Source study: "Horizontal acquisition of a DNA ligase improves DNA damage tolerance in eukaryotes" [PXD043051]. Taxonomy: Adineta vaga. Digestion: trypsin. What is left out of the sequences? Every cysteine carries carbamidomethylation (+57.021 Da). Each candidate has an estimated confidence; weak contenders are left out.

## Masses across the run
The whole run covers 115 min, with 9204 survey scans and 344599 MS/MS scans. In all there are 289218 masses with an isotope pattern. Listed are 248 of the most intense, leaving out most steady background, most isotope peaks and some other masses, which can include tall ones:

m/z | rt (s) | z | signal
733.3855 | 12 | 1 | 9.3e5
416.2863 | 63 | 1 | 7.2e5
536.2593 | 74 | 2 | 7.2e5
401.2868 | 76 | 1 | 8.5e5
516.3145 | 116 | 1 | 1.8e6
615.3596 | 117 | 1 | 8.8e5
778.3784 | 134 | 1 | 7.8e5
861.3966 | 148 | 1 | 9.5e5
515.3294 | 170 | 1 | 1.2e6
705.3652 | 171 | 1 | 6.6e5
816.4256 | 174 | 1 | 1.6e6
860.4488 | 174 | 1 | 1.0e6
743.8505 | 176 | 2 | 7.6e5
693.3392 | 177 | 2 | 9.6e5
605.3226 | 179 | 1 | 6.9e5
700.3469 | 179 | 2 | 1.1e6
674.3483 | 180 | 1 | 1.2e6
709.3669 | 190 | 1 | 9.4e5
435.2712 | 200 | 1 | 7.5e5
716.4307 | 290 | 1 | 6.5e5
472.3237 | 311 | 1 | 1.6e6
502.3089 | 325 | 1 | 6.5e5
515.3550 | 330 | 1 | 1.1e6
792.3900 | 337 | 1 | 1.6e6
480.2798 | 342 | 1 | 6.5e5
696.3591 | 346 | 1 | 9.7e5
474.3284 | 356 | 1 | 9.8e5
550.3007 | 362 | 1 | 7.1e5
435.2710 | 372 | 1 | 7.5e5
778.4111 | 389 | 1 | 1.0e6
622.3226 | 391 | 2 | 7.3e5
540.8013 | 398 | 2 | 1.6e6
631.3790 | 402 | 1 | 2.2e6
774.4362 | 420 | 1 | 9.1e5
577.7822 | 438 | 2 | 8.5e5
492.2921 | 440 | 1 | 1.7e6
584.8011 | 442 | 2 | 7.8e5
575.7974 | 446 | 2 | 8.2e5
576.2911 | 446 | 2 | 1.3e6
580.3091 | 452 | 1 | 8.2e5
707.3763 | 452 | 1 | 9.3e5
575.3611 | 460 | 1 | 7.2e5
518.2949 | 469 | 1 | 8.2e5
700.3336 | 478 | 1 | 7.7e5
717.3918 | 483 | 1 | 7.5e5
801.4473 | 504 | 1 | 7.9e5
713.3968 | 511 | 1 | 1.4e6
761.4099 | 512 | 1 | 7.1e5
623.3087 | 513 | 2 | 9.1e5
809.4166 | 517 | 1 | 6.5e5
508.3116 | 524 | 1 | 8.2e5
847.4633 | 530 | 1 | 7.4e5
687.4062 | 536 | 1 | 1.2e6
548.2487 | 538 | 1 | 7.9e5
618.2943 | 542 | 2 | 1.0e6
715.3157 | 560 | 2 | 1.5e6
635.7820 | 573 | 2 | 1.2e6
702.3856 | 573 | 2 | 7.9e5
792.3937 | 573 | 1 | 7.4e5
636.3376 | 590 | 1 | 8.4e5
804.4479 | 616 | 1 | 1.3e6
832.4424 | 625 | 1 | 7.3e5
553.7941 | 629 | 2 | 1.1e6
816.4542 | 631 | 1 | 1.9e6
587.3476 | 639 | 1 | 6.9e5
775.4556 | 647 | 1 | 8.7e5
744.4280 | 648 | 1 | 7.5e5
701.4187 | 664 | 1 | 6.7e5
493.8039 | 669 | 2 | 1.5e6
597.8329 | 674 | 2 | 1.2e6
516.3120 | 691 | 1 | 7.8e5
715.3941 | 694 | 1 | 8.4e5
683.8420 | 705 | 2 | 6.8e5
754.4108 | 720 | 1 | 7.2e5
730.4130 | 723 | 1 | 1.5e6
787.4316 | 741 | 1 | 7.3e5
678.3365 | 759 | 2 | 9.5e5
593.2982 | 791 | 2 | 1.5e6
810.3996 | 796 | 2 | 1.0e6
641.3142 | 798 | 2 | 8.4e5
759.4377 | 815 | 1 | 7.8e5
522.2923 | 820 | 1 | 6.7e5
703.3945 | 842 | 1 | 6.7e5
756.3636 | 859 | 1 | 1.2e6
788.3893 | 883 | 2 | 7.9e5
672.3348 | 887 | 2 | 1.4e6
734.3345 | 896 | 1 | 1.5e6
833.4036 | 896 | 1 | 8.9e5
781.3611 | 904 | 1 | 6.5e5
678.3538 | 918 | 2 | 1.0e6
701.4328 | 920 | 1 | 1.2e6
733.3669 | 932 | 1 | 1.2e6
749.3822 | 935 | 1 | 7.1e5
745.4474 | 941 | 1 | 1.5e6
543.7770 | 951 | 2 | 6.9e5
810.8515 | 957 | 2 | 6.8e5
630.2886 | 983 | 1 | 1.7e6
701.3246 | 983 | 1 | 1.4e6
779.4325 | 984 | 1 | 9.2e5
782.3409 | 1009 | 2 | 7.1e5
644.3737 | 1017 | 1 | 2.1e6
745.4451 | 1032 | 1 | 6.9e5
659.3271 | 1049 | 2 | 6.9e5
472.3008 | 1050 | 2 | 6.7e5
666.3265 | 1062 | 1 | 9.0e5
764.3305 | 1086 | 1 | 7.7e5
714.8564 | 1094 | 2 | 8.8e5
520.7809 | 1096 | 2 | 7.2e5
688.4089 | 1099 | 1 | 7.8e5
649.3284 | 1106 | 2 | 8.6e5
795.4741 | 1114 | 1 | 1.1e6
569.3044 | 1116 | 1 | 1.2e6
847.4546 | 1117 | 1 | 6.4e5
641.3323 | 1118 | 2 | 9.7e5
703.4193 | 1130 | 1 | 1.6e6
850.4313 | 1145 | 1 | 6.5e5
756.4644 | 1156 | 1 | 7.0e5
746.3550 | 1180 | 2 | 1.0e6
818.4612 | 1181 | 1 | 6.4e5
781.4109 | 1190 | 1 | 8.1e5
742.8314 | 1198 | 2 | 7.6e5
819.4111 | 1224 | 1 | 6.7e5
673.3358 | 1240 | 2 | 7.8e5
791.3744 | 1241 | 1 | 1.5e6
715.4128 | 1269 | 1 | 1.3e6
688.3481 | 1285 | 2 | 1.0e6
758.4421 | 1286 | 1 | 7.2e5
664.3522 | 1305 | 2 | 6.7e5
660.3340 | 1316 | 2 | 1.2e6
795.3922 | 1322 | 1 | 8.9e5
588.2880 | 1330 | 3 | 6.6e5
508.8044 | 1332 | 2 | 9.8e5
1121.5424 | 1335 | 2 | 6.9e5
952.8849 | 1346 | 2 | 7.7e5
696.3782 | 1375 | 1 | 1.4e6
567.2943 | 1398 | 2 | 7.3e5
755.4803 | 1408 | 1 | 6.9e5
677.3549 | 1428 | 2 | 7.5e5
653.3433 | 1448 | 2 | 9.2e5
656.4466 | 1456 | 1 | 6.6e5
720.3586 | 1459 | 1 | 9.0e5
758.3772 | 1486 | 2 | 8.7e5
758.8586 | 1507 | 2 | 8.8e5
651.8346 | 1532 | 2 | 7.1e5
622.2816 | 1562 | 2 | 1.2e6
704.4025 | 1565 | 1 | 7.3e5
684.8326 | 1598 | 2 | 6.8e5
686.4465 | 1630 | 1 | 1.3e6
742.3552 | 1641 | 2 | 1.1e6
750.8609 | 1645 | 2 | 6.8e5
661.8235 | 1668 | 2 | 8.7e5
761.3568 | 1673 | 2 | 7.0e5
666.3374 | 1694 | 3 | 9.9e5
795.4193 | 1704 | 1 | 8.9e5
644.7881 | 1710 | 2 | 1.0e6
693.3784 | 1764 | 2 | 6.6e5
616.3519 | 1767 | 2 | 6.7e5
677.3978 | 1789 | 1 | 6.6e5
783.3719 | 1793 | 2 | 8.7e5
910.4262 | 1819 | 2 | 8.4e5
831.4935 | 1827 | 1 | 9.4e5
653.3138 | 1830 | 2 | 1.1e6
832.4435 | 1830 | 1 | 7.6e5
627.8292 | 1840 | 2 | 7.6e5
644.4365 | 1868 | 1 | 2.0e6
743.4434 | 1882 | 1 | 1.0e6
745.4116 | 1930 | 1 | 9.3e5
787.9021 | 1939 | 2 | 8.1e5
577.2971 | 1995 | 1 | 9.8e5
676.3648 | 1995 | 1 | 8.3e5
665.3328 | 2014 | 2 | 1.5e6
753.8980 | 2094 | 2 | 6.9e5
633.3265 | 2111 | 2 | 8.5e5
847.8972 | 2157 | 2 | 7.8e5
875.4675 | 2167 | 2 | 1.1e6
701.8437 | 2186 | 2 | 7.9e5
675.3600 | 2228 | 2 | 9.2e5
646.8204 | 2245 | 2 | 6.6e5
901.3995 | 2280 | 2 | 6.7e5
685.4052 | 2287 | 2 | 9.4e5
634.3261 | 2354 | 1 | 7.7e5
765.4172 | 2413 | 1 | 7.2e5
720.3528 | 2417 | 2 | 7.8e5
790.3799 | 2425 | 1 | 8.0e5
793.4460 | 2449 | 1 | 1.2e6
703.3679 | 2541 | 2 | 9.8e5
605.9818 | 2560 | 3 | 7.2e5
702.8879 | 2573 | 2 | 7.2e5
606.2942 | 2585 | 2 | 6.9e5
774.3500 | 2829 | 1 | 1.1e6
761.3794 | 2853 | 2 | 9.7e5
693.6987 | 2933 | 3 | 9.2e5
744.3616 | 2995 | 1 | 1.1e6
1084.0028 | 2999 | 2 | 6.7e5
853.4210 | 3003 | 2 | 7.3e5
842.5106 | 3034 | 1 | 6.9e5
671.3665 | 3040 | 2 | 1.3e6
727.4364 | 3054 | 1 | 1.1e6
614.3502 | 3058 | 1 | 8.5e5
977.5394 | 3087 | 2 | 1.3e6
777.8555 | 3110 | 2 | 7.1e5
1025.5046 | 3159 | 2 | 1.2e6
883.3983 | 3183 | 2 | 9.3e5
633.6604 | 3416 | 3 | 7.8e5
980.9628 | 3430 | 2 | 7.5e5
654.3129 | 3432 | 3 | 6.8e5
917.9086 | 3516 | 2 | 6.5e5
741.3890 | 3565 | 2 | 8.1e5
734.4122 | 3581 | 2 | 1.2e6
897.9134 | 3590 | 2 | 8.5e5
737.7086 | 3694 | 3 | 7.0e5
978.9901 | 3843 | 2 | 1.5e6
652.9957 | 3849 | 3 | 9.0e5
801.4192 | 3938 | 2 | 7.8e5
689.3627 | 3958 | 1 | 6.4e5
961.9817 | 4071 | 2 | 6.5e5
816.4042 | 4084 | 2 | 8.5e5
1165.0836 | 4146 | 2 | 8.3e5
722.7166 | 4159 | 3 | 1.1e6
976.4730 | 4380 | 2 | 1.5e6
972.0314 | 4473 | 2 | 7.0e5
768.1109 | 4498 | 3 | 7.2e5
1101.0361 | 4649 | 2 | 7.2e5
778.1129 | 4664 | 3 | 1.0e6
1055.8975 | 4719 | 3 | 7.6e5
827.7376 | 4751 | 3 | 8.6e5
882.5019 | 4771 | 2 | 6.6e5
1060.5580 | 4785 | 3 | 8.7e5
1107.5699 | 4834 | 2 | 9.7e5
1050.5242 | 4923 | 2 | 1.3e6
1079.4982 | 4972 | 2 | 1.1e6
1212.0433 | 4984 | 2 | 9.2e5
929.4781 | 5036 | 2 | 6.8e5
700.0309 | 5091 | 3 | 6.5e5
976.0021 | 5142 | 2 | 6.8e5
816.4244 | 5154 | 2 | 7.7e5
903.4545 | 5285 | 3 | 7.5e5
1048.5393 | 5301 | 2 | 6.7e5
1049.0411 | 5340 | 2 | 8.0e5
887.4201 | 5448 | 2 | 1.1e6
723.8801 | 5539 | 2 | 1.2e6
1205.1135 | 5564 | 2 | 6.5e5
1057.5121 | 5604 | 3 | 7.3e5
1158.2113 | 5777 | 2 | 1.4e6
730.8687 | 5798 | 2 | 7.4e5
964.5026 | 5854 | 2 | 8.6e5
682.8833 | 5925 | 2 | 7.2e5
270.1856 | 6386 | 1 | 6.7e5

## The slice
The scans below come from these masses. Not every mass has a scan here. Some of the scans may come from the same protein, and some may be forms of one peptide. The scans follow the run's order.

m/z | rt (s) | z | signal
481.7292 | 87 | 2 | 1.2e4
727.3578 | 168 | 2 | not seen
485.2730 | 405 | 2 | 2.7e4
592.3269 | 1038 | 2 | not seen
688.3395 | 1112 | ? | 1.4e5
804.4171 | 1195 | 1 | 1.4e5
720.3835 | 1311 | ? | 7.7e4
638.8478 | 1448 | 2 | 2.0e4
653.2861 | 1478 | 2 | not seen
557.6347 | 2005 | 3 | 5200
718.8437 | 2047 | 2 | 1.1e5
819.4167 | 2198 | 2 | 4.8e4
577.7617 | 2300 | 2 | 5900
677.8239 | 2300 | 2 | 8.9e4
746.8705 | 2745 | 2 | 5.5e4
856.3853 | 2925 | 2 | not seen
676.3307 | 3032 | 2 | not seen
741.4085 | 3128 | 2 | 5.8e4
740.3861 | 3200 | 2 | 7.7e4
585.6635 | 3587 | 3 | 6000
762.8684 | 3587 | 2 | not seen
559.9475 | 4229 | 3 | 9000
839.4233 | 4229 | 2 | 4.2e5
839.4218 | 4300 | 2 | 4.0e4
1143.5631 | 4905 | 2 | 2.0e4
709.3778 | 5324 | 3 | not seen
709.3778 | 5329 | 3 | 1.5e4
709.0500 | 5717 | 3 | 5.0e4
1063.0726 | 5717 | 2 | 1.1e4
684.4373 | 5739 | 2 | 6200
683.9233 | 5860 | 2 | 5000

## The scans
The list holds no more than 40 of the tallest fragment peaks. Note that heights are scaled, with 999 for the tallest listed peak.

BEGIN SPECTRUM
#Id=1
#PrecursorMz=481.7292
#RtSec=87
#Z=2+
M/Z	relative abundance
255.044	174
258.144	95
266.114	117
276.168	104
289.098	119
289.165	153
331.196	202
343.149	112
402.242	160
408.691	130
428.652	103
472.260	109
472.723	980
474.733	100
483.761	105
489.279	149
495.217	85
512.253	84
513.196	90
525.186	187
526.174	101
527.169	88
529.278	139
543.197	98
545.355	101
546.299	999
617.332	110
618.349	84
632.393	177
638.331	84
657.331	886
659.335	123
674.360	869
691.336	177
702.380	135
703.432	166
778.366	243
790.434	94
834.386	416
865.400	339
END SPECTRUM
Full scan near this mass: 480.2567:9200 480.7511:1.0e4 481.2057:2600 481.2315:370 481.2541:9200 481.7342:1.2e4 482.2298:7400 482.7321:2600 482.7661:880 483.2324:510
Putative peptide: QCQGSINR (98%)
Interpreted peaks: {"internal GSI": 258.14, "b2+": 289.10, "y2+": 289.17, "y3+": 402.24, "y7-H2O++": 408.69, "y4-NH3+": 472.26, "prec-H2O++": 472.72, "y4+": 489.28, "y5-NH3+": 529.28, "b5-H2O+": 543.20, "y5+": 546.30, "y6-NH3+": 657.33, "y6+": 674.36, "y7+": 834.39}

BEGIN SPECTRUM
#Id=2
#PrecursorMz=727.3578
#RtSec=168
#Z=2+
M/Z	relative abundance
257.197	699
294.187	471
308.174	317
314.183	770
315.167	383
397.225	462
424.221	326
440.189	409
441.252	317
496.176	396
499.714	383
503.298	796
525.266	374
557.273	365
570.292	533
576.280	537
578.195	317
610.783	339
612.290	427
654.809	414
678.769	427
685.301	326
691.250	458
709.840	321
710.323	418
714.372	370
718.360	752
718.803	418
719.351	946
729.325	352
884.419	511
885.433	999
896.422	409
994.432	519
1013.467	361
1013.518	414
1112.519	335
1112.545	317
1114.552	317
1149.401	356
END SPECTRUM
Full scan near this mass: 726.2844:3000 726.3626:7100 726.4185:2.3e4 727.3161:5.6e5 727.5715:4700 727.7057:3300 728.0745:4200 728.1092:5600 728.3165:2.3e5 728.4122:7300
Putative peptide: no reliable match

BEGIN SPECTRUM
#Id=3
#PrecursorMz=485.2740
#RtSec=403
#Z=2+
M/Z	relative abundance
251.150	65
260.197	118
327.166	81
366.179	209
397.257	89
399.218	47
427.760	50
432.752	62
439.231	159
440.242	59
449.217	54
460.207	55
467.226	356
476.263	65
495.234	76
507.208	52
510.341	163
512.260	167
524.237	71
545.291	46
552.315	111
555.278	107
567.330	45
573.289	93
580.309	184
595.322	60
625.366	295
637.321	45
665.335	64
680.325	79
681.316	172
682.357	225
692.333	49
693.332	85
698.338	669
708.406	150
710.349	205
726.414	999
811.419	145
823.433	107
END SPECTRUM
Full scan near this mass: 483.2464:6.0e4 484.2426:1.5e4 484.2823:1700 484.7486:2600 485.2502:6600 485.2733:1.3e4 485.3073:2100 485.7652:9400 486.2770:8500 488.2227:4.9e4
Putative peptide: DKTDLHIK (99%)
Interpreted peaks: {"internal LH": 251.15, "y2+": 260.20, "b3-H2O+": 327.17, "internal DLH": 366.18, "y3+": 397.26, "y7++": 427.76, "b4+": 460.21, "internal TDLH": 467.23, "prec-H2O++": 476.26, "y4+": 510.34, "a5+": 545.29, "b5-H2O+": 555.28, "b5+": 573.29, "y5+": 625.37, "a6+": 682.36, "b6-H2O+": 692.33, "y6-H2O+": 708.41, "b6+": 710.35, "y6+": 726.41, "b7+": 823.43}

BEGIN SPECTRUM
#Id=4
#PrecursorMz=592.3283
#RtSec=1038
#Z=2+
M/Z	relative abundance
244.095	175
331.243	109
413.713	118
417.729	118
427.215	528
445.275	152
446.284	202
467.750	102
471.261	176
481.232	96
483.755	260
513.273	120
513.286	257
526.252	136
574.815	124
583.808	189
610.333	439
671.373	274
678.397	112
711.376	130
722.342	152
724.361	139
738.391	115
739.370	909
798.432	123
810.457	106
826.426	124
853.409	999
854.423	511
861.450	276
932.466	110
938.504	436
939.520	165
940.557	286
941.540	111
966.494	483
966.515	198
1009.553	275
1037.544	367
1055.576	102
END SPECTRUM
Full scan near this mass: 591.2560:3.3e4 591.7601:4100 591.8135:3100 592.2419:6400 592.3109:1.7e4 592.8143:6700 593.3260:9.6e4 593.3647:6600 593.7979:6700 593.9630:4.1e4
Putative peptide: NELRPENLAK (99%)
Interpreted peaks: {"b2+": 244.10, "b7++": 427.22, "y4+": 445.28, "b8++": 483.76, "b4+": 513.27, "prec-NH3++": 583.81, "b5+": 610.33, "y6+": 671.37, "a6+": 711.38, "b6-NH3+": 722.34, "b6+": 739.37, "y7-NH3+": 810.46, "b7+": 853.41, "a8+": 938.50, "y8+": 940.56, "b8+": 966.49, "b9+": 1037.54}

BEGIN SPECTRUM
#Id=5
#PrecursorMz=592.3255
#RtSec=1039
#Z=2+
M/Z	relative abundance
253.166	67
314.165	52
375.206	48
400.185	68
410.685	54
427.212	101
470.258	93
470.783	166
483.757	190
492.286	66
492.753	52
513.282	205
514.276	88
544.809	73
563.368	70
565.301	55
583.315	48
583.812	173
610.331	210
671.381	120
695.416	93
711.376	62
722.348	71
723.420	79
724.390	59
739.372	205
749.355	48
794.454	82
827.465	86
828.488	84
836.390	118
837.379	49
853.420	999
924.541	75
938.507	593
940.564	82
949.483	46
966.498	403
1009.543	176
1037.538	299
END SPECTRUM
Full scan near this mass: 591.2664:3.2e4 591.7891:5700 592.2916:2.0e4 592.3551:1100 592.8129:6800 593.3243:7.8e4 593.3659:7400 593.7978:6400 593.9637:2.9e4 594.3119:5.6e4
The same precursor as scan 4 and at about the same time. Recurring here: that scan's b6+, b7+, b7++, b8+, b8++, b9+, y6+ and y8+.
Putative peptide: NELRPENLAK (99%)
Interpreted peaks: {"b7++": 427.21, "y8++": 470.78, "b8++": 483.76, "b4+": 513.28, "prec-H2O++": 583.32, "prec-NH3++": 583.81, "b5+": 610.33, "y6+": 671.38, "a6+": 711.38, "b6-NH3+": 722.35, "b6+": 739.37, "y7+": 827.47, "b7-NH3+": 836.39, "b7+": 853.42, "a8+": 938.51, "y8+": 940.56, "b8-NH3+": 949.48, "b8+": 966.50, "a9+": 1009.54, "b9+": 1037.54}

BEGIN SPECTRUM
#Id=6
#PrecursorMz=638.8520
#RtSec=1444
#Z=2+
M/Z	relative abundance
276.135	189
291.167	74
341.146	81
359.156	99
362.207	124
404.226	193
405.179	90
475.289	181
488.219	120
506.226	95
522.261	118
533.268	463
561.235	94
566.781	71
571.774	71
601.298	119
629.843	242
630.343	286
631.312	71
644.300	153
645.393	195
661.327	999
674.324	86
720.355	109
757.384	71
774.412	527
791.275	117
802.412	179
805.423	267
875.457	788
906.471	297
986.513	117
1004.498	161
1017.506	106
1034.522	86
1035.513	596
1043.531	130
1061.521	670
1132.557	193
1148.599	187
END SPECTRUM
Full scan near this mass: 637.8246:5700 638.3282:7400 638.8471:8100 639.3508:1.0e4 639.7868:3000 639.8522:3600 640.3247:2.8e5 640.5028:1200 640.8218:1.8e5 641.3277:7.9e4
Putative peptide: KIETCGILAGSK (99%)
Interpreted peaks: {"y3+": 291.17, "y4+": 362.21, "y5+": 475.29, "prec-H2O++": 629.84, "prec-NH3++": 630.34, "y7+": 645.39, "b7+": 802.41, "y8+": 805.42, "y9+": 906.47, "y10-H2O+": 1017.51, "y10+": 1035.51, "y11+": 1148.60}

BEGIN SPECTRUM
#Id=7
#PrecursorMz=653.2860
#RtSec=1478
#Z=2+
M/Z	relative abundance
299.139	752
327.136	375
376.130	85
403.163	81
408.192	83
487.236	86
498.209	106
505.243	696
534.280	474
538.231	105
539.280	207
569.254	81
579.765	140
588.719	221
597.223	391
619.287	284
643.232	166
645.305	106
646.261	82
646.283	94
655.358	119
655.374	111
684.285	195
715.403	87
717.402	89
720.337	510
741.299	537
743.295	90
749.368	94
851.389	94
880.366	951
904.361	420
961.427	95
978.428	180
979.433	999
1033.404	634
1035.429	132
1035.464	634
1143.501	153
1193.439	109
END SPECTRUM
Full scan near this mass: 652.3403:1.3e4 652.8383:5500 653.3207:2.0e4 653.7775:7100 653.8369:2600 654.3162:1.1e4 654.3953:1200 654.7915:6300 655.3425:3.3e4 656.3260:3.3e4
Putative peptide: YYVCTNPTCK (99%)
Interpreted peaks: {"a2+": 299.14, "b2+": 327.14, "internal CTN": 376.13, "y3+": 408.19, "y4-H2O+": 487.24, "y4+": 505.24, "y5+": 619.29, "y6+": 720.34, "y7+": 880.37, "y8-H2O+": 961.43, "y8+": 979.43}

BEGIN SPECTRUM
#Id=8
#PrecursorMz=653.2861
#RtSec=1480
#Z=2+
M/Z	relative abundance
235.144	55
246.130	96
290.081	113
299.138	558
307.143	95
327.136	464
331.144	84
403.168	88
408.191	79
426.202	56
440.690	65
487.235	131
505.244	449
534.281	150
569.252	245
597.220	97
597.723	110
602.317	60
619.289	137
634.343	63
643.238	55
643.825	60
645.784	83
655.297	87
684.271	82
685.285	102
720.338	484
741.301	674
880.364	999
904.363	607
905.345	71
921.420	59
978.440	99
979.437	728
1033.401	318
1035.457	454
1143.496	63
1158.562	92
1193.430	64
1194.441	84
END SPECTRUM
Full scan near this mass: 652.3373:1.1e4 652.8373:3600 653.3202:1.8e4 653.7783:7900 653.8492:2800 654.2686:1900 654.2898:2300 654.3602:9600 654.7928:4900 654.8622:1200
The same precursor as scan 7 and at about the same time. The peaks in common include that scan's b2+, y3+, y4+, y5+, y6+, y7+ and y8+.
Putative peptide: YYVCTNPTCK (99%)
Interpreted peaks: {"a2+": 299.14, "y2+": 307.14, "b2+": 327.14, "y3+": 408.19, "b3+": 426.20, "y7++": 440.69, "y4-H2O+": 487.24, "y4+": 505.24, "y5+": 619.29, "y6+": 720.34, "y7+": 880.36, "y8+": 979.44}

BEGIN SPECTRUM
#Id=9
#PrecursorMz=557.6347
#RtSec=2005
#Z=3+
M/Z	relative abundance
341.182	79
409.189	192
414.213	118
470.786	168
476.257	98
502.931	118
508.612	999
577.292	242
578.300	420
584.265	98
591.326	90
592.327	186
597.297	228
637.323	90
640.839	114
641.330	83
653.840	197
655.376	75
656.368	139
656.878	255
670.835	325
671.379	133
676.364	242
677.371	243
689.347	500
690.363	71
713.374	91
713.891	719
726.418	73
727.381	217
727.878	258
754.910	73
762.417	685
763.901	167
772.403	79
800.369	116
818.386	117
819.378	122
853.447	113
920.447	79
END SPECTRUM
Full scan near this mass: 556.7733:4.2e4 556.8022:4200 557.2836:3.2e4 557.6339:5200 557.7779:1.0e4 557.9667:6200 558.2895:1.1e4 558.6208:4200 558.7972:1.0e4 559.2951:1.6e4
Relative to scan 4, the neutral mass is about 487.24 Da heavier. Shared peaks include that scan's y6+. Shifted by that mass, divided by the ion's charge: that scan's b7++ to 670.84 (b11++ here), b8++ to 727.38 (b12++ here).
Putative peptide: FPDKNELRPENLAK (99%)
Interpreted peaks: {"internal PDK": 341.18, "y8++": 470.79, "y13+++": 508.61, "y10++": 592.33, "y11++": 656.37, "b11++": 670.84, "y6+": 671.38, "y12++": 713.89, "b12++": 727.38, "b12++ 13C": 727.88, "y13++": 762.42}

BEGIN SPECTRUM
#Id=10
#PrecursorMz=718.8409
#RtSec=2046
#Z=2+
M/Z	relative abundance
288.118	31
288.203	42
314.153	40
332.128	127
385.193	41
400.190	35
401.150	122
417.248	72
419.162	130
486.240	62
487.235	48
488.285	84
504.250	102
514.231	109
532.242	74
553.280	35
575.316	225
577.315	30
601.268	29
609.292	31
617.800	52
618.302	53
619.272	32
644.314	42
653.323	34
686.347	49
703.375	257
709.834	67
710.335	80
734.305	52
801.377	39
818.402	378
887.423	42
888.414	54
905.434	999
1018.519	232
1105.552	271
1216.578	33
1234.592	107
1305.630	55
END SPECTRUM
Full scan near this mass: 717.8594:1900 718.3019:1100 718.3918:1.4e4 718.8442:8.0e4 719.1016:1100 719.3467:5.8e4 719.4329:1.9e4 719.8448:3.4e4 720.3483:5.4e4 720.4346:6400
Putative peptide: M(ox)AESLADQSAEIR (75%)
Interpreted peaks: {"internal AES": 288.12, "y2+": 288.20, "y3+": 417.25, "y4+": 488.29, "y5+": 575.32, "b6-H2O+": 601.27, "b6+": 619.27, "y6-NH3+": 686.35, "y6+": 703.38, "prec-H2O++": 709.83, "prec-H2O++ 13C": 710.34, "b7+": 734.31, "y7-NH3+": 801.38, "y7+": 818.40}

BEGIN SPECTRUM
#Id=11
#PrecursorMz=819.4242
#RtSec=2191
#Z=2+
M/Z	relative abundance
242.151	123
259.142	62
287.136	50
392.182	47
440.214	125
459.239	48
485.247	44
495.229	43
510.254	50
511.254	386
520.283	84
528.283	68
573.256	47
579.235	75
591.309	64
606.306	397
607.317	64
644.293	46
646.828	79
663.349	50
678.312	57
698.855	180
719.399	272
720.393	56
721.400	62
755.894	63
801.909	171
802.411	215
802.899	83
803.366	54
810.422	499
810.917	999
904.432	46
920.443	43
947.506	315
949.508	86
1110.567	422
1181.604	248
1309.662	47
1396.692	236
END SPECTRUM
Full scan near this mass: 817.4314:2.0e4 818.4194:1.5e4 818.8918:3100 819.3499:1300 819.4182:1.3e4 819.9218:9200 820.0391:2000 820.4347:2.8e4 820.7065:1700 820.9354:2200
Putative peptide: QLSQAYEVLSDEKK (99%)
Interpreted peaks: {"b2+": 242.15, "internal SQA": 287.14, "internal YEV": 392.18, "b4-NH3+": 440.21, "b5-NH3+": 511.25, "b5+": 528.28, "y10++": 591.31, "y5+": 606.31, "y11-NH3++": 646.83, "y12++": 698.86, "y6+": 719.40, "b7-NH3+": 803.37, "prec-H2O++": 810.42, "prec-NH3++": 810.92, "y8+": 947.51, "y9+": 1110.57, "y10+": 1181.60, "y11+": 1309.66, "y12+": 1396.69}

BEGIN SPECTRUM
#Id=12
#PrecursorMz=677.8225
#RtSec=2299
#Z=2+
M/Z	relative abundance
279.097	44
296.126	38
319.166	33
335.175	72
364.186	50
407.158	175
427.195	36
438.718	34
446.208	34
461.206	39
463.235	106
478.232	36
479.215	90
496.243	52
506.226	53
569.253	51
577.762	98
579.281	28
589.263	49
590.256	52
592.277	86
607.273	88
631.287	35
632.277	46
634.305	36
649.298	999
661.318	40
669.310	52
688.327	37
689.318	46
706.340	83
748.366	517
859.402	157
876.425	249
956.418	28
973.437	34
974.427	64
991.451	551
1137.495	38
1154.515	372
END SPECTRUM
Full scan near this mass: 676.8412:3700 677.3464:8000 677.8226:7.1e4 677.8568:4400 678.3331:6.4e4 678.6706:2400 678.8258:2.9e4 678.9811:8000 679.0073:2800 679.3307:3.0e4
Putative peptide: SLYDQVGEQGMK (99%)
Interpreted peaks: {"internal YD": 279.10, "y3+": 335.18, "b3+": 364.19, "internal YDQ": 407.16, "y8++": 438.72, "y4-NH3+": 446.21, "b4-H2O+": 461.21, "y4+": 463.24, "b4+": 479.22, "internal YDQV": 506.23, "y10-NH3++": 569.25, "y10++": 577.76, "a5+": 579.28, "b5-H2O+": 589.26, "y5+": 592.28, "b5+": 607.27, "y6-H2O+": 631.29, "y6-NH3+": 632.28, "y11++": 634.31, "y6+": 649.30, "prec-NH3++": 669.31, "b6-H2O+": 688.33, "b6-NH3+": 689.32, "b6+": 706.34, "y7+": 748.37, "y8-NH3+": 859.40, "y8+": 876.43, "y9-H2O+": 973.44, "y9-NH3+": 974.43, "y9+": 991.45, "y10-NH3+": 1137.50, "y10+": 1154.52}

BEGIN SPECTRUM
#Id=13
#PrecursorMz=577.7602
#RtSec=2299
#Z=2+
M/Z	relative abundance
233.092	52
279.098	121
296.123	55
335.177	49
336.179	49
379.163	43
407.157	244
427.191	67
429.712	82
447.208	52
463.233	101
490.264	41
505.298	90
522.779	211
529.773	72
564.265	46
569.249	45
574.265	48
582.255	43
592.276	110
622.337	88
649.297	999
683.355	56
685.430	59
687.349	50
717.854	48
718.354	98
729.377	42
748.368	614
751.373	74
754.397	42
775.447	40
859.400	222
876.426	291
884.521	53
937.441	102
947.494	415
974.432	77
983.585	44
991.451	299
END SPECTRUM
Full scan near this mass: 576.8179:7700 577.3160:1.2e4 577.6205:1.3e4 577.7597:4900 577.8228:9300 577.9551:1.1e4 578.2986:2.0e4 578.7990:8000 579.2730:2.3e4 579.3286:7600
Against scan 12, the neutral mass is about 200.12 Da lighter. The two peak together, so the shorter may have broken off the longer in the ion source. The peaks in common include that scan's y3+, y4+, y5+, y6+, y7+, y8+ and y9+. Shifted by that mass: that scan's b4+ to 279.10 (b2+ here), b5+ to 407.16 (b3+ here).
Putative peptide: YDQVGEQGMK (99%)
Interpreted peaks: {"b2+": 279.10, "y3+": 335.18, "a3+": 379.16, "b3+": 407.16, "y8-H2O++": 429.71, "y4+": 463.23, "prec-NH3++": 569.25, "y5-H2O+": 574.27, "y5+": 592.28, "y6+": 649.30, "y7+": 748.37, "y8-NH3+": 859.40, "y8+": 876.43, "y9-NH3+": 974.43, "y9+": 991.45}

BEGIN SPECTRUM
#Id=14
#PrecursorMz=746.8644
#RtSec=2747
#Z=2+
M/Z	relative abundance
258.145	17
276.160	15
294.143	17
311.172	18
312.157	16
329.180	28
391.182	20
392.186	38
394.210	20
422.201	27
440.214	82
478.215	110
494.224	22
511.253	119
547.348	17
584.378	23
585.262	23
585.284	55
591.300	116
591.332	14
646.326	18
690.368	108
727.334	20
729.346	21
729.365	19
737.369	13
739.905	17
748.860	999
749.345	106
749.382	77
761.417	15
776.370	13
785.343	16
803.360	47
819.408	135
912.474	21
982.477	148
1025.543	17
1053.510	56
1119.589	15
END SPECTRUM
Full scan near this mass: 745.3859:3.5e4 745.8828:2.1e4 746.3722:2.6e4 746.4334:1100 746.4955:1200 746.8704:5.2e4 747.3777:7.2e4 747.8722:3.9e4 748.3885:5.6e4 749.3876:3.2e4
Putative peptide: (pyro)-QLSQAYEVLSDEK (99%)
Interpreted peaks: {"y2-H2O+": 258.15, "y2+": 276.16, "b3-H2O+": 294.14, "internal LSQ-H2O": 311.17, "b3+": 312.16, "internal LSQ": 329.18, "y3+": 391.18, "b4-H2O+": 422.20, "b4+": 440.21, "y4+": 478.22, "b5-NH3+": 494.22, "b5+": 511.25, "y5+": 591.30, "y6+": 690.37, "b7-H2O+": 785.34, "b7+": 803.36, "y7+": 819.41, "y8+": 982.48, "y9+": 1053.51}

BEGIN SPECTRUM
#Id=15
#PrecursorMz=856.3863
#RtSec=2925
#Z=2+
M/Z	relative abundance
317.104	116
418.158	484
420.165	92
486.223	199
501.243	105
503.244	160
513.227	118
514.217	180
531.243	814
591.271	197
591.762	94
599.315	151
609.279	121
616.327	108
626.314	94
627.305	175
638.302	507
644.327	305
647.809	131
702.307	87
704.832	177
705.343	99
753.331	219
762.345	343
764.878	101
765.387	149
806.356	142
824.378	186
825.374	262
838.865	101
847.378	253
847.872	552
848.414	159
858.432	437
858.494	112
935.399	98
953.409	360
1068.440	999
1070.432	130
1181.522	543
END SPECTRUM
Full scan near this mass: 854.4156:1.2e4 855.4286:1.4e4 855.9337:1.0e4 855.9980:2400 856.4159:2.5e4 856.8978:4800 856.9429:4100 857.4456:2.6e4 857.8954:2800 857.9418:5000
Putative peptide: TSDNLIDEADYHYR (99%)
Interpreted peaks: {"b4+": 418.16, "a5+": 503.24, "b5-H2O+": 513.23, "b5-NH3+": 514.22, "b5+": 531.24, "y9++": 591.27, "b6-H2O+": 626.31, "b6-NH3+": 627.31, "y4+": 638.30, "b6+": 644.33, "y10++": 647.81, "y11++": 704.83, "y5+": 753.33, "y12++": 762.35, "y6-H2O+": 806.36, "y6+": 824.38, "prec-H2O++": 847.38, "prec-NH3++": 847.87, "y7-H2O+": 935.40, "y7+": 953.41, "y8+": 1068.44, "y9+": 1181.52}

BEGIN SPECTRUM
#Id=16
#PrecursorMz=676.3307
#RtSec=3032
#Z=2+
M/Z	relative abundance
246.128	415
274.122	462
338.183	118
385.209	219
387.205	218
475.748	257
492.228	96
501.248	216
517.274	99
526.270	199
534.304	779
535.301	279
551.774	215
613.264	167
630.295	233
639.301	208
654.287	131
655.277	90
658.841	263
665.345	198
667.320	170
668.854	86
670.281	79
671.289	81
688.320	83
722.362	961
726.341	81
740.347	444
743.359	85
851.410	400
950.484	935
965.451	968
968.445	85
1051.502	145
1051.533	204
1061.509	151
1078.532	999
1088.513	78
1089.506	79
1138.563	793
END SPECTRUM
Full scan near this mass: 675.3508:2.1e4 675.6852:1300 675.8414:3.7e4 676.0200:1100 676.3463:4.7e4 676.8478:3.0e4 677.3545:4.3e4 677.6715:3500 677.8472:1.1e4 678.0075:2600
Putative peptide: CILNEGMPVYR (99%)
Interpreted peaks: {"a2+": 246.13, "b2+": 274.12, "y2+": 338.18, "b3+": 387.21, "b4+": 501.25, "y4-NH3+": 517.27, "y4+": 534.30, "b5-NH3+": 613.26, "b5+": 630.30, "y5+": 665.35, "prec-H2O++": 667.32, "b6-NH3+": 670.28, "y6+": 722.36, "y7+": 851.41, "y8+": 965.45, "y9-NH3+": 1061.51, "y9+": 1078.53}

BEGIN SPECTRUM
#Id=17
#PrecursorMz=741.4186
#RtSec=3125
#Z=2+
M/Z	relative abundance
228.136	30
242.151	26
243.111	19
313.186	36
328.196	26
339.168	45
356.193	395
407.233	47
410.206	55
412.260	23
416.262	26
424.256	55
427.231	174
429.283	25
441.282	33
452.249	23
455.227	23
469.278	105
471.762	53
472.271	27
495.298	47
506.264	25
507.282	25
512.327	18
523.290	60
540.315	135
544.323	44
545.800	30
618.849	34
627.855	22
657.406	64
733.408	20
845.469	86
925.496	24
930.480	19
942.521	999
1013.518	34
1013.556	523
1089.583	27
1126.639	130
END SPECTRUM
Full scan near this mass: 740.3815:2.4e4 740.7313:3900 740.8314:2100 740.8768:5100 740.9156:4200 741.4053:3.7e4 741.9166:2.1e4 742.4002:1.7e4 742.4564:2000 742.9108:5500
Putative peptide: INQIAPGMIQQIR (99%)
Interpreted peaks: {"b2+": 228.14, "internal QI": 242.15, "internal NQ": 243.11, "internal QIA": 313.19, "a3+": 328.20, "b3-NH3+": 339.17, "b3+": 356.19, "y3+": 416.26, "internal NQIA": 427.23, "a4+": 441.28, "b4-NH3+": 452.25, "b4+": 469.28, "y8++": 471.76, "y9++": 507.28, "b5-NH3+": 523.29, "b5+": 540.32, "y4+": 544.32, "y11++": 627.86, "y5+": 657.41, "y7+": 845.47, "y8-NH3+": 925.50, "y8+": 942.52, "y9+": 1013.56, "y10+": 1126.64}

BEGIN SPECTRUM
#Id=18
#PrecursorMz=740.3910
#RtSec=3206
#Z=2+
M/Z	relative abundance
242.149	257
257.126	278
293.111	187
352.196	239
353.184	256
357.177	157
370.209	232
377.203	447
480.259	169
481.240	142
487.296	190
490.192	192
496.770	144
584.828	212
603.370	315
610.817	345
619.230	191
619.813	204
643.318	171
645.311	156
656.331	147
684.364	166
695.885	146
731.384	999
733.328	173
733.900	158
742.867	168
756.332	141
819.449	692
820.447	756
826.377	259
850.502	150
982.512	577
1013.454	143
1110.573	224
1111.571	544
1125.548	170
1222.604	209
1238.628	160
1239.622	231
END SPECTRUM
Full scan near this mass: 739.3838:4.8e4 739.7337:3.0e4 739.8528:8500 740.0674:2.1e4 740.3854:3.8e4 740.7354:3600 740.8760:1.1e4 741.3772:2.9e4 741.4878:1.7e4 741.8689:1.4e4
Putative peptide: QIQQYTDLLETK (99%)
Interpreted peaks: {"b2+": 242.15, "internal QQ": 257.13, "b3-H2O+": 352.20, "b3-NH3+": 353.18, "b3+": 370.21, "y3+": 377.20, "b4-H2O+": 480.26, "b4-NH3+": 481.24, "y5+": 603.37, "y10-H2O++": 610.82, "y10++": 619.81, "b5-H2O+": 643.32, "prec-H2O++": 731.38, "y7+": 819.45, "y8+": 982.51, "y9+": 1110.57, "y10+": 1238.63, "y10+ 13C": 1239.62}

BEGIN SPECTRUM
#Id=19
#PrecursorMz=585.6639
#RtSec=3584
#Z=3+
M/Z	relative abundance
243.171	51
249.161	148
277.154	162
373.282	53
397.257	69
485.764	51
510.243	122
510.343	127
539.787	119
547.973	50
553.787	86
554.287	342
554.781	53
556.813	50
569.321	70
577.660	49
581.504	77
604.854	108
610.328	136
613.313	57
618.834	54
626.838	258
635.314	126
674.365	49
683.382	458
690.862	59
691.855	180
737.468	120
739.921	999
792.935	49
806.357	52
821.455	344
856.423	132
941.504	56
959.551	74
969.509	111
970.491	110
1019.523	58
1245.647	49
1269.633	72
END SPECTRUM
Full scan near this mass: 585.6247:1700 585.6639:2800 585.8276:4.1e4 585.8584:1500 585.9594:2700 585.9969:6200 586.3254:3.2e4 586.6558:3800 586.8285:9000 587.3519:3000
Putative peptide: LYLLDRDENIHLLK (99%)
Interpreted peaks: {"y2-NH3+": 243.17, "a2+": 249.16, "b2+": 277.15, "y3+": 373.28, "y4+": 510.34, "y13+++": 547.97, "y9++": 569.32, "y10++": 626.84, "y11-H2O++": 674.37, "y11++": 683.38, "b11++": 691.86, "y6+": 737.47, "y12++": 739.92, "y13++": 821.46, "b10+": 1245.65}

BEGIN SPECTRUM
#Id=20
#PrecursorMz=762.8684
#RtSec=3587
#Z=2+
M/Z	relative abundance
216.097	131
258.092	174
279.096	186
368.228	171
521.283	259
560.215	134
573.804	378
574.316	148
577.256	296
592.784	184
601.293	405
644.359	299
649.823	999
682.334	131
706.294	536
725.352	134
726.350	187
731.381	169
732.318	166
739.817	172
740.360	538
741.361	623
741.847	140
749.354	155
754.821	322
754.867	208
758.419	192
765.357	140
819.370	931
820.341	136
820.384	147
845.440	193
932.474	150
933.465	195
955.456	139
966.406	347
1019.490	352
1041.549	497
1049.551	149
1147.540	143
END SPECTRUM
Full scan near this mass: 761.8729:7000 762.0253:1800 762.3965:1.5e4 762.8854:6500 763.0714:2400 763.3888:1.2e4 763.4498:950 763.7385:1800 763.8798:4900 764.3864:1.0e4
Putative peptide: DYVQSLLENQCR (90%)
Interpreted peaks: {"b2+": 279.10, "y4-NH3+": 560.22, "y4+": 577.26, "y5+": 706.29, "y6+": 819.37, "y7+": 932.47, "y8+": 1019.49, "y9+": 1147.54}

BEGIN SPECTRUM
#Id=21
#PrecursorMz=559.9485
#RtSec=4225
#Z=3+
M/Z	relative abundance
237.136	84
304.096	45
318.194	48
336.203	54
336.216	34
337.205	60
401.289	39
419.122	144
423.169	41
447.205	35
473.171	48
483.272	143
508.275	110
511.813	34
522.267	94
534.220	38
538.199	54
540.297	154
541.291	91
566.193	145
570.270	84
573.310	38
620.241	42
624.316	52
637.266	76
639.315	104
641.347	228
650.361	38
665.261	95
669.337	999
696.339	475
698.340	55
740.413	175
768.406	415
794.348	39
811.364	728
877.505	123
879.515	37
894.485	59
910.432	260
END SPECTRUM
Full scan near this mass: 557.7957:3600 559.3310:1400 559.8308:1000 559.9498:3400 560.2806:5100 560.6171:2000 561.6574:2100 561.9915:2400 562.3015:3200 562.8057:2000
Putative peptide: HVVFGEVVDGMDFVK (75%)
Interpreted peaks: {"b2+": 237.14, "internal DGM": 304.10, "b3-H2O+": 318.19, "b3+": 336.20, "internal DGMD": 419.12, "y8-NH3++": 447.21, "b4+": 483.27, "y4+": 508.28, "b5+": 540.30, "y5+": 639.32, "b6+": 669.34, "y6+": 696.34, "a7+": 740.41, "b7+": 768.41, "y7-NH3+": 794.35, "y7+": 811.36, "y8+": 910.43}

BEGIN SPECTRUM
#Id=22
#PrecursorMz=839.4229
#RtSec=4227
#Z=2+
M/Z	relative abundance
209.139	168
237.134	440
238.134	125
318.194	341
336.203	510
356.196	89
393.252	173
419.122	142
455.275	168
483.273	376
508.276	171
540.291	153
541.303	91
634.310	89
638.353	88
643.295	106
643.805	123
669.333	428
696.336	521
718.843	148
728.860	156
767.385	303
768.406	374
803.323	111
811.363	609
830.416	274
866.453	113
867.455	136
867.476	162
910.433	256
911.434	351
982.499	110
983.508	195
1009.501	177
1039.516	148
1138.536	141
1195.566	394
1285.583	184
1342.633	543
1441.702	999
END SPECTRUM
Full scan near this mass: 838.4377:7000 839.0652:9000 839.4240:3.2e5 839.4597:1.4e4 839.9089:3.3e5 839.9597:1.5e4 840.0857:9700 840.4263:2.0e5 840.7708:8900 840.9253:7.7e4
Putative peptide: HVVFGEVVDGMDFVK (75%)
Interpreted peaks: {"a2+": 209.14, "b2+": 237.13, "b2+ 13C": 238.13, "b3-H2O+": 318.19, "b3+": 336.20, "y3+": 393.25, "internal DGMD": 419.12, "a4+": 455.28, "b4+": 483.27, "y4+": 508.28, "b5+": 540.29, "b12++": 643.30, "b6+": 669.33, "y6+": 696.34, "b7+": 768.41, "y7+": 811.36, "prec-H2O++": 830.42, "b8+": 867.48, "y8+": 910.43, "b9+": 982.50, "y9+": 1009.50, "b10+": 1039.52, "y10+": 1138.54, "y11+": 1195.57, "b12+": 1285.58, "y12+": 1342.63, "y13+": 1441.70}

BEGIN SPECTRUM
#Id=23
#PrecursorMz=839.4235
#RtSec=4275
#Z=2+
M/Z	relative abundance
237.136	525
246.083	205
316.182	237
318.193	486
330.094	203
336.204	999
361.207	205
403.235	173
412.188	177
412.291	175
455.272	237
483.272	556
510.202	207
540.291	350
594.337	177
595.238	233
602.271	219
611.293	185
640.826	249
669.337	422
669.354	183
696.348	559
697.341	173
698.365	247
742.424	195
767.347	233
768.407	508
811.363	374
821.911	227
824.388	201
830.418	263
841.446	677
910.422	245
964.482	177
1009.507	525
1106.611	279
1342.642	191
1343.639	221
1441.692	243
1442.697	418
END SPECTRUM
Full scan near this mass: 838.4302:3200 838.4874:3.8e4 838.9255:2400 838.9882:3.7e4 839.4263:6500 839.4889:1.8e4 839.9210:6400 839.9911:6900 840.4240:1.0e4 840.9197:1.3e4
Putative peptide: HVVFGEVVDGMDFVK (75%)
Interpreted peaks: {"b2+": 237.14, "b3-H2O+": 318.19, "b3+": 336.20, "internal VVFG": 403.24, "b4+": 483.27, "b5+": 540.29, "b6+": 669.34, "y6+": 696.35, "b7+": 768.41, "y7+": 811.36, "prec-H2O++": 830.42, "y8+": 910.42, "b9-H2O+": 964.48, "y9+": 1009.51, "y12+": 1342.64, "y12+ 13C": 1343.64, "y13+": 1441.69, "y13+ 13C": 1442.70}

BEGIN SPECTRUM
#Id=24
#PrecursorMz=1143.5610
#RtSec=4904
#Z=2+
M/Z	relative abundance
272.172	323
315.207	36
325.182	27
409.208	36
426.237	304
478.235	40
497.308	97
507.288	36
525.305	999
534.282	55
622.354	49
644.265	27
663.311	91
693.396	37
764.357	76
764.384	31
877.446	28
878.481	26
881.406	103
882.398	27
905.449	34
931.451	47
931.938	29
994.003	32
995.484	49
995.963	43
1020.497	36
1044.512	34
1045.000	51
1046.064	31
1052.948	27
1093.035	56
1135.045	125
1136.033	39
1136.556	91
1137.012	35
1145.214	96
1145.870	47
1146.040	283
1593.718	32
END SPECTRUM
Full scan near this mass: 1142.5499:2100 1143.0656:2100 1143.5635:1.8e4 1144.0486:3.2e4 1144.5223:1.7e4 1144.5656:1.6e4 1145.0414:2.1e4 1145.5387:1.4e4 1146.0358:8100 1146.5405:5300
Putative peptide: TPVQIPANAEECVLTEFDPR (90%)
Interpreted peaks: {"y2+": 272.17, "b4-NH3+": 409.21, "b4+": 426.24, "y5+": 663.31, "y6+": 764.36, "y7+": 877.45, "y18++": 1044.51, "y19++": 1093.04, "prec-NH3++": 1135.05, "y9+": 1136.56}

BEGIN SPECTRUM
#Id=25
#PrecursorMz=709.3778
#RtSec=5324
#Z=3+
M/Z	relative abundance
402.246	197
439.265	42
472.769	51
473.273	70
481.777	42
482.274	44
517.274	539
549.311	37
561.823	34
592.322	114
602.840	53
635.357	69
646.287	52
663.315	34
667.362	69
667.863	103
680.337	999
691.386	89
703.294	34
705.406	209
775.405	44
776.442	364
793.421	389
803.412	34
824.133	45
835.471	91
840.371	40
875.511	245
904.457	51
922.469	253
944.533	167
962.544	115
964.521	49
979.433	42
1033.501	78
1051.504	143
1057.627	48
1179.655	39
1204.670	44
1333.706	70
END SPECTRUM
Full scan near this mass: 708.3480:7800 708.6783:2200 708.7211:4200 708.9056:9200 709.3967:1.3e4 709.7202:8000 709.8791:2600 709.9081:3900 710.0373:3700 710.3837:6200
Putative peptide: NLVHQLAVSLEELYN(deam)GAVR (99%)
Interpreted peaks: {"y4+": 402.25, "b9-H2O++": 472.77, "b9++": 481.78, "b9++ 13C": 482.27, "y5+": 517.27, "b5+": 592.32, "b11++": 602.84, "y6-NH3+": 663.32, "b12++": 667.36, "b12++ 13C": 667.86, "y6+": 680.34, "b6+": 705.41, "b7+": 776.44, "y7+": 793.42, "b8+": 875.51, "y8-H2O+": 904.46, "y8+": 922.47, "b9-H2O+": 944.53, "b9+": 962.54, "y9-H2O+": 1033.50, "y9+": 1051.50, "b10-H2O+": 1057.63, "b11+": 1204.67, "b12+": 1333.71}

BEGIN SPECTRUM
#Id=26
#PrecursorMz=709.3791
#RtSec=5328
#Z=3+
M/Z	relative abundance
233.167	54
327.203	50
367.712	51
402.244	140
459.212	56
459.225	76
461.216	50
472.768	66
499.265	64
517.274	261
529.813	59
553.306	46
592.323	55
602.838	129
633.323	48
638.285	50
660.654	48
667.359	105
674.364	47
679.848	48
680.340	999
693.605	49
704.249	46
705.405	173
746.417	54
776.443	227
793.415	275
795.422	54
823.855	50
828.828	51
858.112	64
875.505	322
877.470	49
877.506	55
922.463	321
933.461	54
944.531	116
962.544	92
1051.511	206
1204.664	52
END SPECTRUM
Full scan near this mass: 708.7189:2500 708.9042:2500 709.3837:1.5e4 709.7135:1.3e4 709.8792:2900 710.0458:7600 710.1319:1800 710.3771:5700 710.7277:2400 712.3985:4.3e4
Same precursor as scan 25 and at about the same time. Shared peaks include that scan's b11++, b12++, y4+, y5+, y6+, y7+, y8+ and y9+.
Putative peptide: NLVHQLAVSLEELYN(deam)GAVR (90%)
Interpreted peaks: {"b3+": 327.20, "y4+": 402.24, "internal SLEE": 459.21, "b9-H2O++": 472.77, "y5+": 517.27, "b5+": 592.32, "b11++": 602.84, "b12++": 667.36, "y6+": 680.34, "b6+": 705.41, "b7+": 776.44, "y7+": 793.42, "b8+": 875.51, "y8+": 922.46, "b9-H2O+": 944.53, "b9+": 962.54, "y9+": 1051.51, "b11+": 1204.66}

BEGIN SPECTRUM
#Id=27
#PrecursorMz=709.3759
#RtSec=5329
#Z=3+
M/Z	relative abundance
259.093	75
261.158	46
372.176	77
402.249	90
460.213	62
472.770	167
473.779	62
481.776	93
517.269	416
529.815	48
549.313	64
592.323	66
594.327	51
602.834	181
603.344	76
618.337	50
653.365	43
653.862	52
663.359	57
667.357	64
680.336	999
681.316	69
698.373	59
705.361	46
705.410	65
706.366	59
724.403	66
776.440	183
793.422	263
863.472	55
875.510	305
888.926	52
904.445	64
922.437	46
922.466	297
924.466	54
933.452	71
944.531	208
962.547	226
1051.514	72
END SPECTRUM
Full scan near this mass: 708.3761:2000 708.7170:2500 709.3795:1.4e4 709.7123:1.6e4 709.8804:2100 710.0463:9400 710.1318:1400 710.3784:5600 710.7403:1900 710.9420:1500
The same precursor as scan 25 and at about the same time. Shared peaks include that scan's b11++, b12++, y4+, y5+, y6+, y7+, y8+ and y9+.
Putative peptide: NLVHQLAVSLEELYN(deam)GAVR (98%)
Interpreted peaks: {"internal EE": 259.09, "internal LEE": 372.18, "y4+": 402.25, "b9-H2O++": 472.77, "b9++": 481.78, "y5+": 517.27, "b5+": 592.32, "b11-NH3++": 594.33, "b11++": 602.83, "b12++": 667.36, "y6+": 680.34, "b6+": 705.41, "b7+": 776.44, "y7+": 793.42, "b8+": 875.51, "y8-H2O+": 904.45, "y8+": 922.47, "b9-H2O+": 944.53, "b9+": 962.55, "y9+": 1051.51}

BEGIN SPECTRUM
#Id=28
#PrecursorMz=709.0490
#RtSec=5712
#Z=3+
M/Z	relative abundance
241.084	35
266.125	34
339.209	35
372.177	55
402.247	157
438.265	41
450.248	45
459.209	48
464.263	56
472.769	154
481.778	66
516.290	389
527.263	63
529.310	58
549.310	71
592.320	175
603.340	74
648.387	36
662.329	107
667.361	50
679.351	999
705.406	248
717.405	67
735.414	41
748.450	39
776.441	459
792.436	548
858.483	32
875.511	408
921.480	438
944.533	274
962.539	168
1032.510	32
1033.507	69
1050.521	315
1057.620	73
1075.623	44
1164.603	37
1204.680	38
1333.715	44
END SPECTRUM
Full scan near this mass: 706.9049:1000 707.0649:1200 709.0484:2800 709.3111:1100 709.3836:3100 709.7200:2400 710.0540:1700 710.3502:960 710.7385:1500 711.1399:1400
Against scan 27, the neutral mass is about 0.98 Da lighter. Recurring here: scan 27's b5+, b6+, b7+, b8+, b9+, b9++, b12++ and y4+. Moved by the same mass: that scan's y5+ to 516.29, y6+ to 679.35, y7+ to 792.44, y8+ to 921.48, y9+ to 1050.52.
Putative peptide: NLVHQLAVSLEELYNGAVR (99%)
Interpreted peaks: {"internal HQ": 266.13, "internal LEE": 372.18, "y4+": 402.25, "internal HQLA": 450.25, "internal SLEE": 459.21, "b4+": 464.26, "b9-H2O++": 472.77, "b9++": 481.78, "y5+": 516.29, "b10-H2O++": 529.31, "b5+": 592.32, "y6-NH3+": 662.33, "b12++": 667.36, "y6+": 679.35, "b6+": 705.41, "a7+": 748.45, "b7+": 776.44, "y7+": 792.44, "b8-NH3+": 858.48, "b8+": 875.51, "y8+": 921.48, "b9-H2O+": 944.53, "b9+": 962.54, "y9-H2O+": 1032.51, "y9-NH3+": 1033.51, "y9+": 1050.52, "b10-H2O+": 1057.62, "b10+": 1075.62, "b11+": 1204.68, "b12+": 1333.72}

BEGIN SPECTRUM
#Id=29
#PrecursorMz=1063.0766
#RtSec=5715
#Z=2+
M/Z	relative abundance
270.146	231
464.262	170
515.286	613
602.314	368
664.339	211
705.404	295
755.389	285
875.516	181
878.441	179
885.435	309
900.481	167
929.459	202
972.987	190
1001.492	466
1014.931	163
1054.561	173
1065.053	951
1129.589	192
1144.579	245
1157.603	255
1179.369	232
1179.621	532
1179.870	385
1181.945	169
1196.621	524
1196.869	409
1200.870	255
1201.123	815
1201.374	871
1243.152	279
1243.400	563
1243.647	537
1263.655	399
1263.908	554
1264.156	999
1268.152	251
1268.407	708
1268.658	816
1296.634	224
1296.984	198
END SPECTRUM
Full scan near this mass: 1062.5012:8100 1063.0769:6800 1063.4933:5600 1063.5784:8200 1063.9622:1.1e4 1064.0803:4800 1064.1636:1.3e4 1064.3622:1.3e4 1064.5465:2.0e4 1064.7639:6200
The same neutral mass as scan 28, at another charge and at about the same time. Shared peaks include scan 28's b4+, b6+ and b8+.
Putative peptide: NLVHQLAVSLEELYNGAVR (60%)
Interpreted peaks: {"b4+": 464.26, "b6+": 705.40, "b8+": 875.52, "prec-NH3++": 1054.56}

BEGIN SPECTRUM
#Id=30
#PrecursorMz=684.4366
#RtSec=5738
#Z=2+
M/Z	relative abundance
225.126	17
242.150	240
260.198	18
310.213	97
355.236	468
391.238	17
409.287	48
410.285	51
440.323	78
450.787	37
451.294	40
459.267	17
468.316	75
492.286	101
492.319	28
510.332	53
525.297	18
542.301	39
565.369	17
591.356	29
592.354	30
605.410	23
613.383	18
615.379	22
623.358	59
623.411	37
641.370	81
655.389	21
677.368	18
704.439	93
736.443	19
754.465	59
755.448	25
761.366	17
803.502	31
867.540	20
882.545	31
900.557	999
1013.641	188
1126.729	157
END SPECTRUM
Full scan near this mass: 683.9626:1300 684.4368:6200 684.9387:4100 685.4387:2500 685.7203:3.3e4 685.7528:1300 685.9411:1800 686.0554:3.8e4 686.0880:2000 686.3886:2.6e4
Putative peptide: LQLIPVLVTMLK (99%)
Interpreted peaks: {"b2-NH3+": 225.13, "b2+": 242.15, "y2+": 260.20, "internal IPV": 310.21, "b3+": 355.24, "y3+": 391.24, "a4+": 440.32, "y8++": 450.79, "b4-NH3+": 451.29, "b4+": 468.32, "y4+": 492.29, "internal PVLVT": 510.33, "b5+": 565.37, "y5+": 591.36, "internal PVLVTM": 641.37, "y6+": 704.44, "y7+": 803.50, "y8-H2O+": 882.55, "y8+": 900.56, "y9+": 1013.64, "y10+": 1126.73}

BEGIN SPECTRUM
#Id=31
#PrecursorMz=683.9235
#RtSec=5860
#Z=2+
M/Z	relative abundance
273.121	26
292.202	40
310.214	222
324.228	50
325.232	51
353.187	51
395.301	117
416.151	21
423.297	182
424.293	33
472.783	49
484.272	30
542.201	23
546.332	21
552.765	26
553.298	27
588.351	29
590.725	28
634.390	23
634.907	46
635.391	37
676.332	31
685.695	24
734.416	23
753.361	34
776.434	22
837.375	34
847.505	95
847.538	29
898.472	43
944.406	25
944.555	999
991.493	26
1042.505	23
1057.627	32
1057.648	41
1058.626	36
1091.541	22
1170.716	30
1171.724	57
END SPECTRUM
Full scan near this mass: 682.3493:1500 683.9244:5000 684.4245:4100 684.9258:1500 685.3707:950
Putative peptide: VPLIPLFALIDR (99%)
Interpreted peaks: {"y2-NH3+": 273.12, "b3-H2O+": 292.20, "b3+": 310.21, "internal PLI": 324.23, "a4+": 395.30, "b4+": 423.30, "y8++": 472.78, "y11++": 634.39, "y6+": 734.42, "y7+": 847.51, "y8+": 944.56, "y9+": 1057.65, "y10+": 1170.72}

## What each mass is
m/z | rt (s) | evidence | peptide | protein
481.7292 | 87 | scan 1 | QCQGSINR | BRCT domain-containing protein (A0A819PKK6)
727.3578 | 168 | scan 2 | unknown | -
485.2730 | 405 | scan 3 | DKTDLHIK | Uncharacterized protein (A0A813X285)
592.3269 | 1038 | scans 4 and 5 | NELRPENLAK | Uncharacterized protein (A0A813X285)
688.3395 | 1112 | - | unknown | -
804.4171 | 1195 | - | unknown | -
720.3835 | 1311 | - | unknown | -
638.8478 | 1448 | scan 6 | KIETCGILAGSK | MPN domain-containing protein (A0A814KQS6)
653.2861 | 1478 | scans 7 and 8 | YYVCTNPTCK | BRCT domain-containing protein (A0A819PKK6)
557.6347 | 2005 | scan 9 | FPDKNELRPENLAK | Uncharacterized protein (A0A813X285)
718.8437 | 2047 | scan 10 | M(ox)AESLADQSAEIR (uncertain) | -
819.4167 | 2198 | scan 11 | QLSQAYEVLSDEKK | Uncharacterized protein (A0A813X285)
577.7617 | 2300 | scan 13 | YDQVGEQGMK | Uncharacterized protein (A0A813X285)
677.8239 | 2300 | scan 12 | SLYDQVGEQGMK | Uncharacterized protein (A0A813X285)
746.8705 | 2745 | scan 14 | (pyro)-QLSQAYEVLSDEK | Uncharacterized protein (A0A813X285)
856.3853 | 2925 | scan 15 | TSDNLIDEADYHYR | MPN domain-containing protein (A0A814KQS6)
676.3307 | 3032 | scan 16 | CILNEGMPVYR | Uncharacterized protein (A0A813X285)
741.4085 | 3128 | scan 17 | INQIAPGMIQQIR | Uncharacterized protein (A0A813X285)
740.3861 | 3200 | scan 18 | QIQQYTDLLETK | GRIP domain-containing protein (A0A814UCZ1)
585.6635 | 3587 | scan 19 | LYLLDRDENIHLLK | GRIP domain-containing protein (A0A814UCZ1)
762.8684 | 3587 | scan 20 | DYVQSLLENQCR | MPN domain-containing protein (A0A814KQS6)
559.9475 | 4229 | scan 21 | HVVFGEVVDGMDFVK (uncertain) | -
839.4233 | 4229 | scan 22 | HVVFGEVVDGMDFVK (uncertain) | -
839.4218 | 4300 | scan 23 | HVVFGEVVDGMDFVK (uncertain) | -
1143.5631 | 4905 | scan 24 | TPVQIPANAEECVLTEFDPR | Uncharacterized protein (A0A813X285)
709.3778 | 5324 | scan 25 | NLVHQLAVSLEELYN(deam)GAVR | Uncharacterized protein (A0A813X285)
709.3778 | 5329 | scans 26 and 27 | NLVHQLAVSLEELYN(deam)GAVR | Uncharacterized protein (A0A813X285)
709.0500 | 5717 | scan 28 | NLVHQLAVSLEELYNGAVR | Uncharacterized protein (A0A813X285)
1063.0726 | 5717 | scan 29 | NLVHQLAVSLEELYNGAVR (uncertain) | Uncharacterized protein (A0A813X285), if the peptide is right
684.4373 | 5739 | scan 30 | LQLIPVLVTMLK | GRIP domain-containing protein (A0A814UCZ1)
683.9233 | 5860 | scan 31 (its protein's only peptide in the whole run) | VPLIPLFALIDR | Neurexin-4 (A0A813S2W0) (rests on one peptide)

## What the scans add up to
- Scans 1, 7 and 8: 2 peptides of BRCT domain-containing protein (IZO911_LOCUS29639, A0A819PKK6, Adineta steineri). These scans cover residues 33-42 and 526-533 of its 608 residues.
- Scans 3, 4, 5, 9, 11, 12, 13, 14, 16, 17, 24, 25, 26, 27 and 28: 11 peptides of Uncharacterized protein (EDS130_LOCUS14208, A0A813X285, Adineta ricciae). These scans cover residues 48-61, 63-74, 115-133, 171-183, 263-270, 311-321, 337-350 and 359-378 of its 408 residues. Scan 29 may belong here too.
- Scans 6, 15 and 20: 3 peptides of MPN domain-containing protein (XAT740_LOCUS15869, A0A814KQS6, Adineta ricciae). These scans cover residues 166-177, 192-205 and 392-403 of its 541 residues.
- Scans 18, 19 and 30: 3 peptides of GRIP domain-containing protein (EDS130_LOCUS23735, A0A814UCZ1, Adineta ricciae). These scans cover residues 528-541, 565-576 and 1252-1263 of its 1315 residues.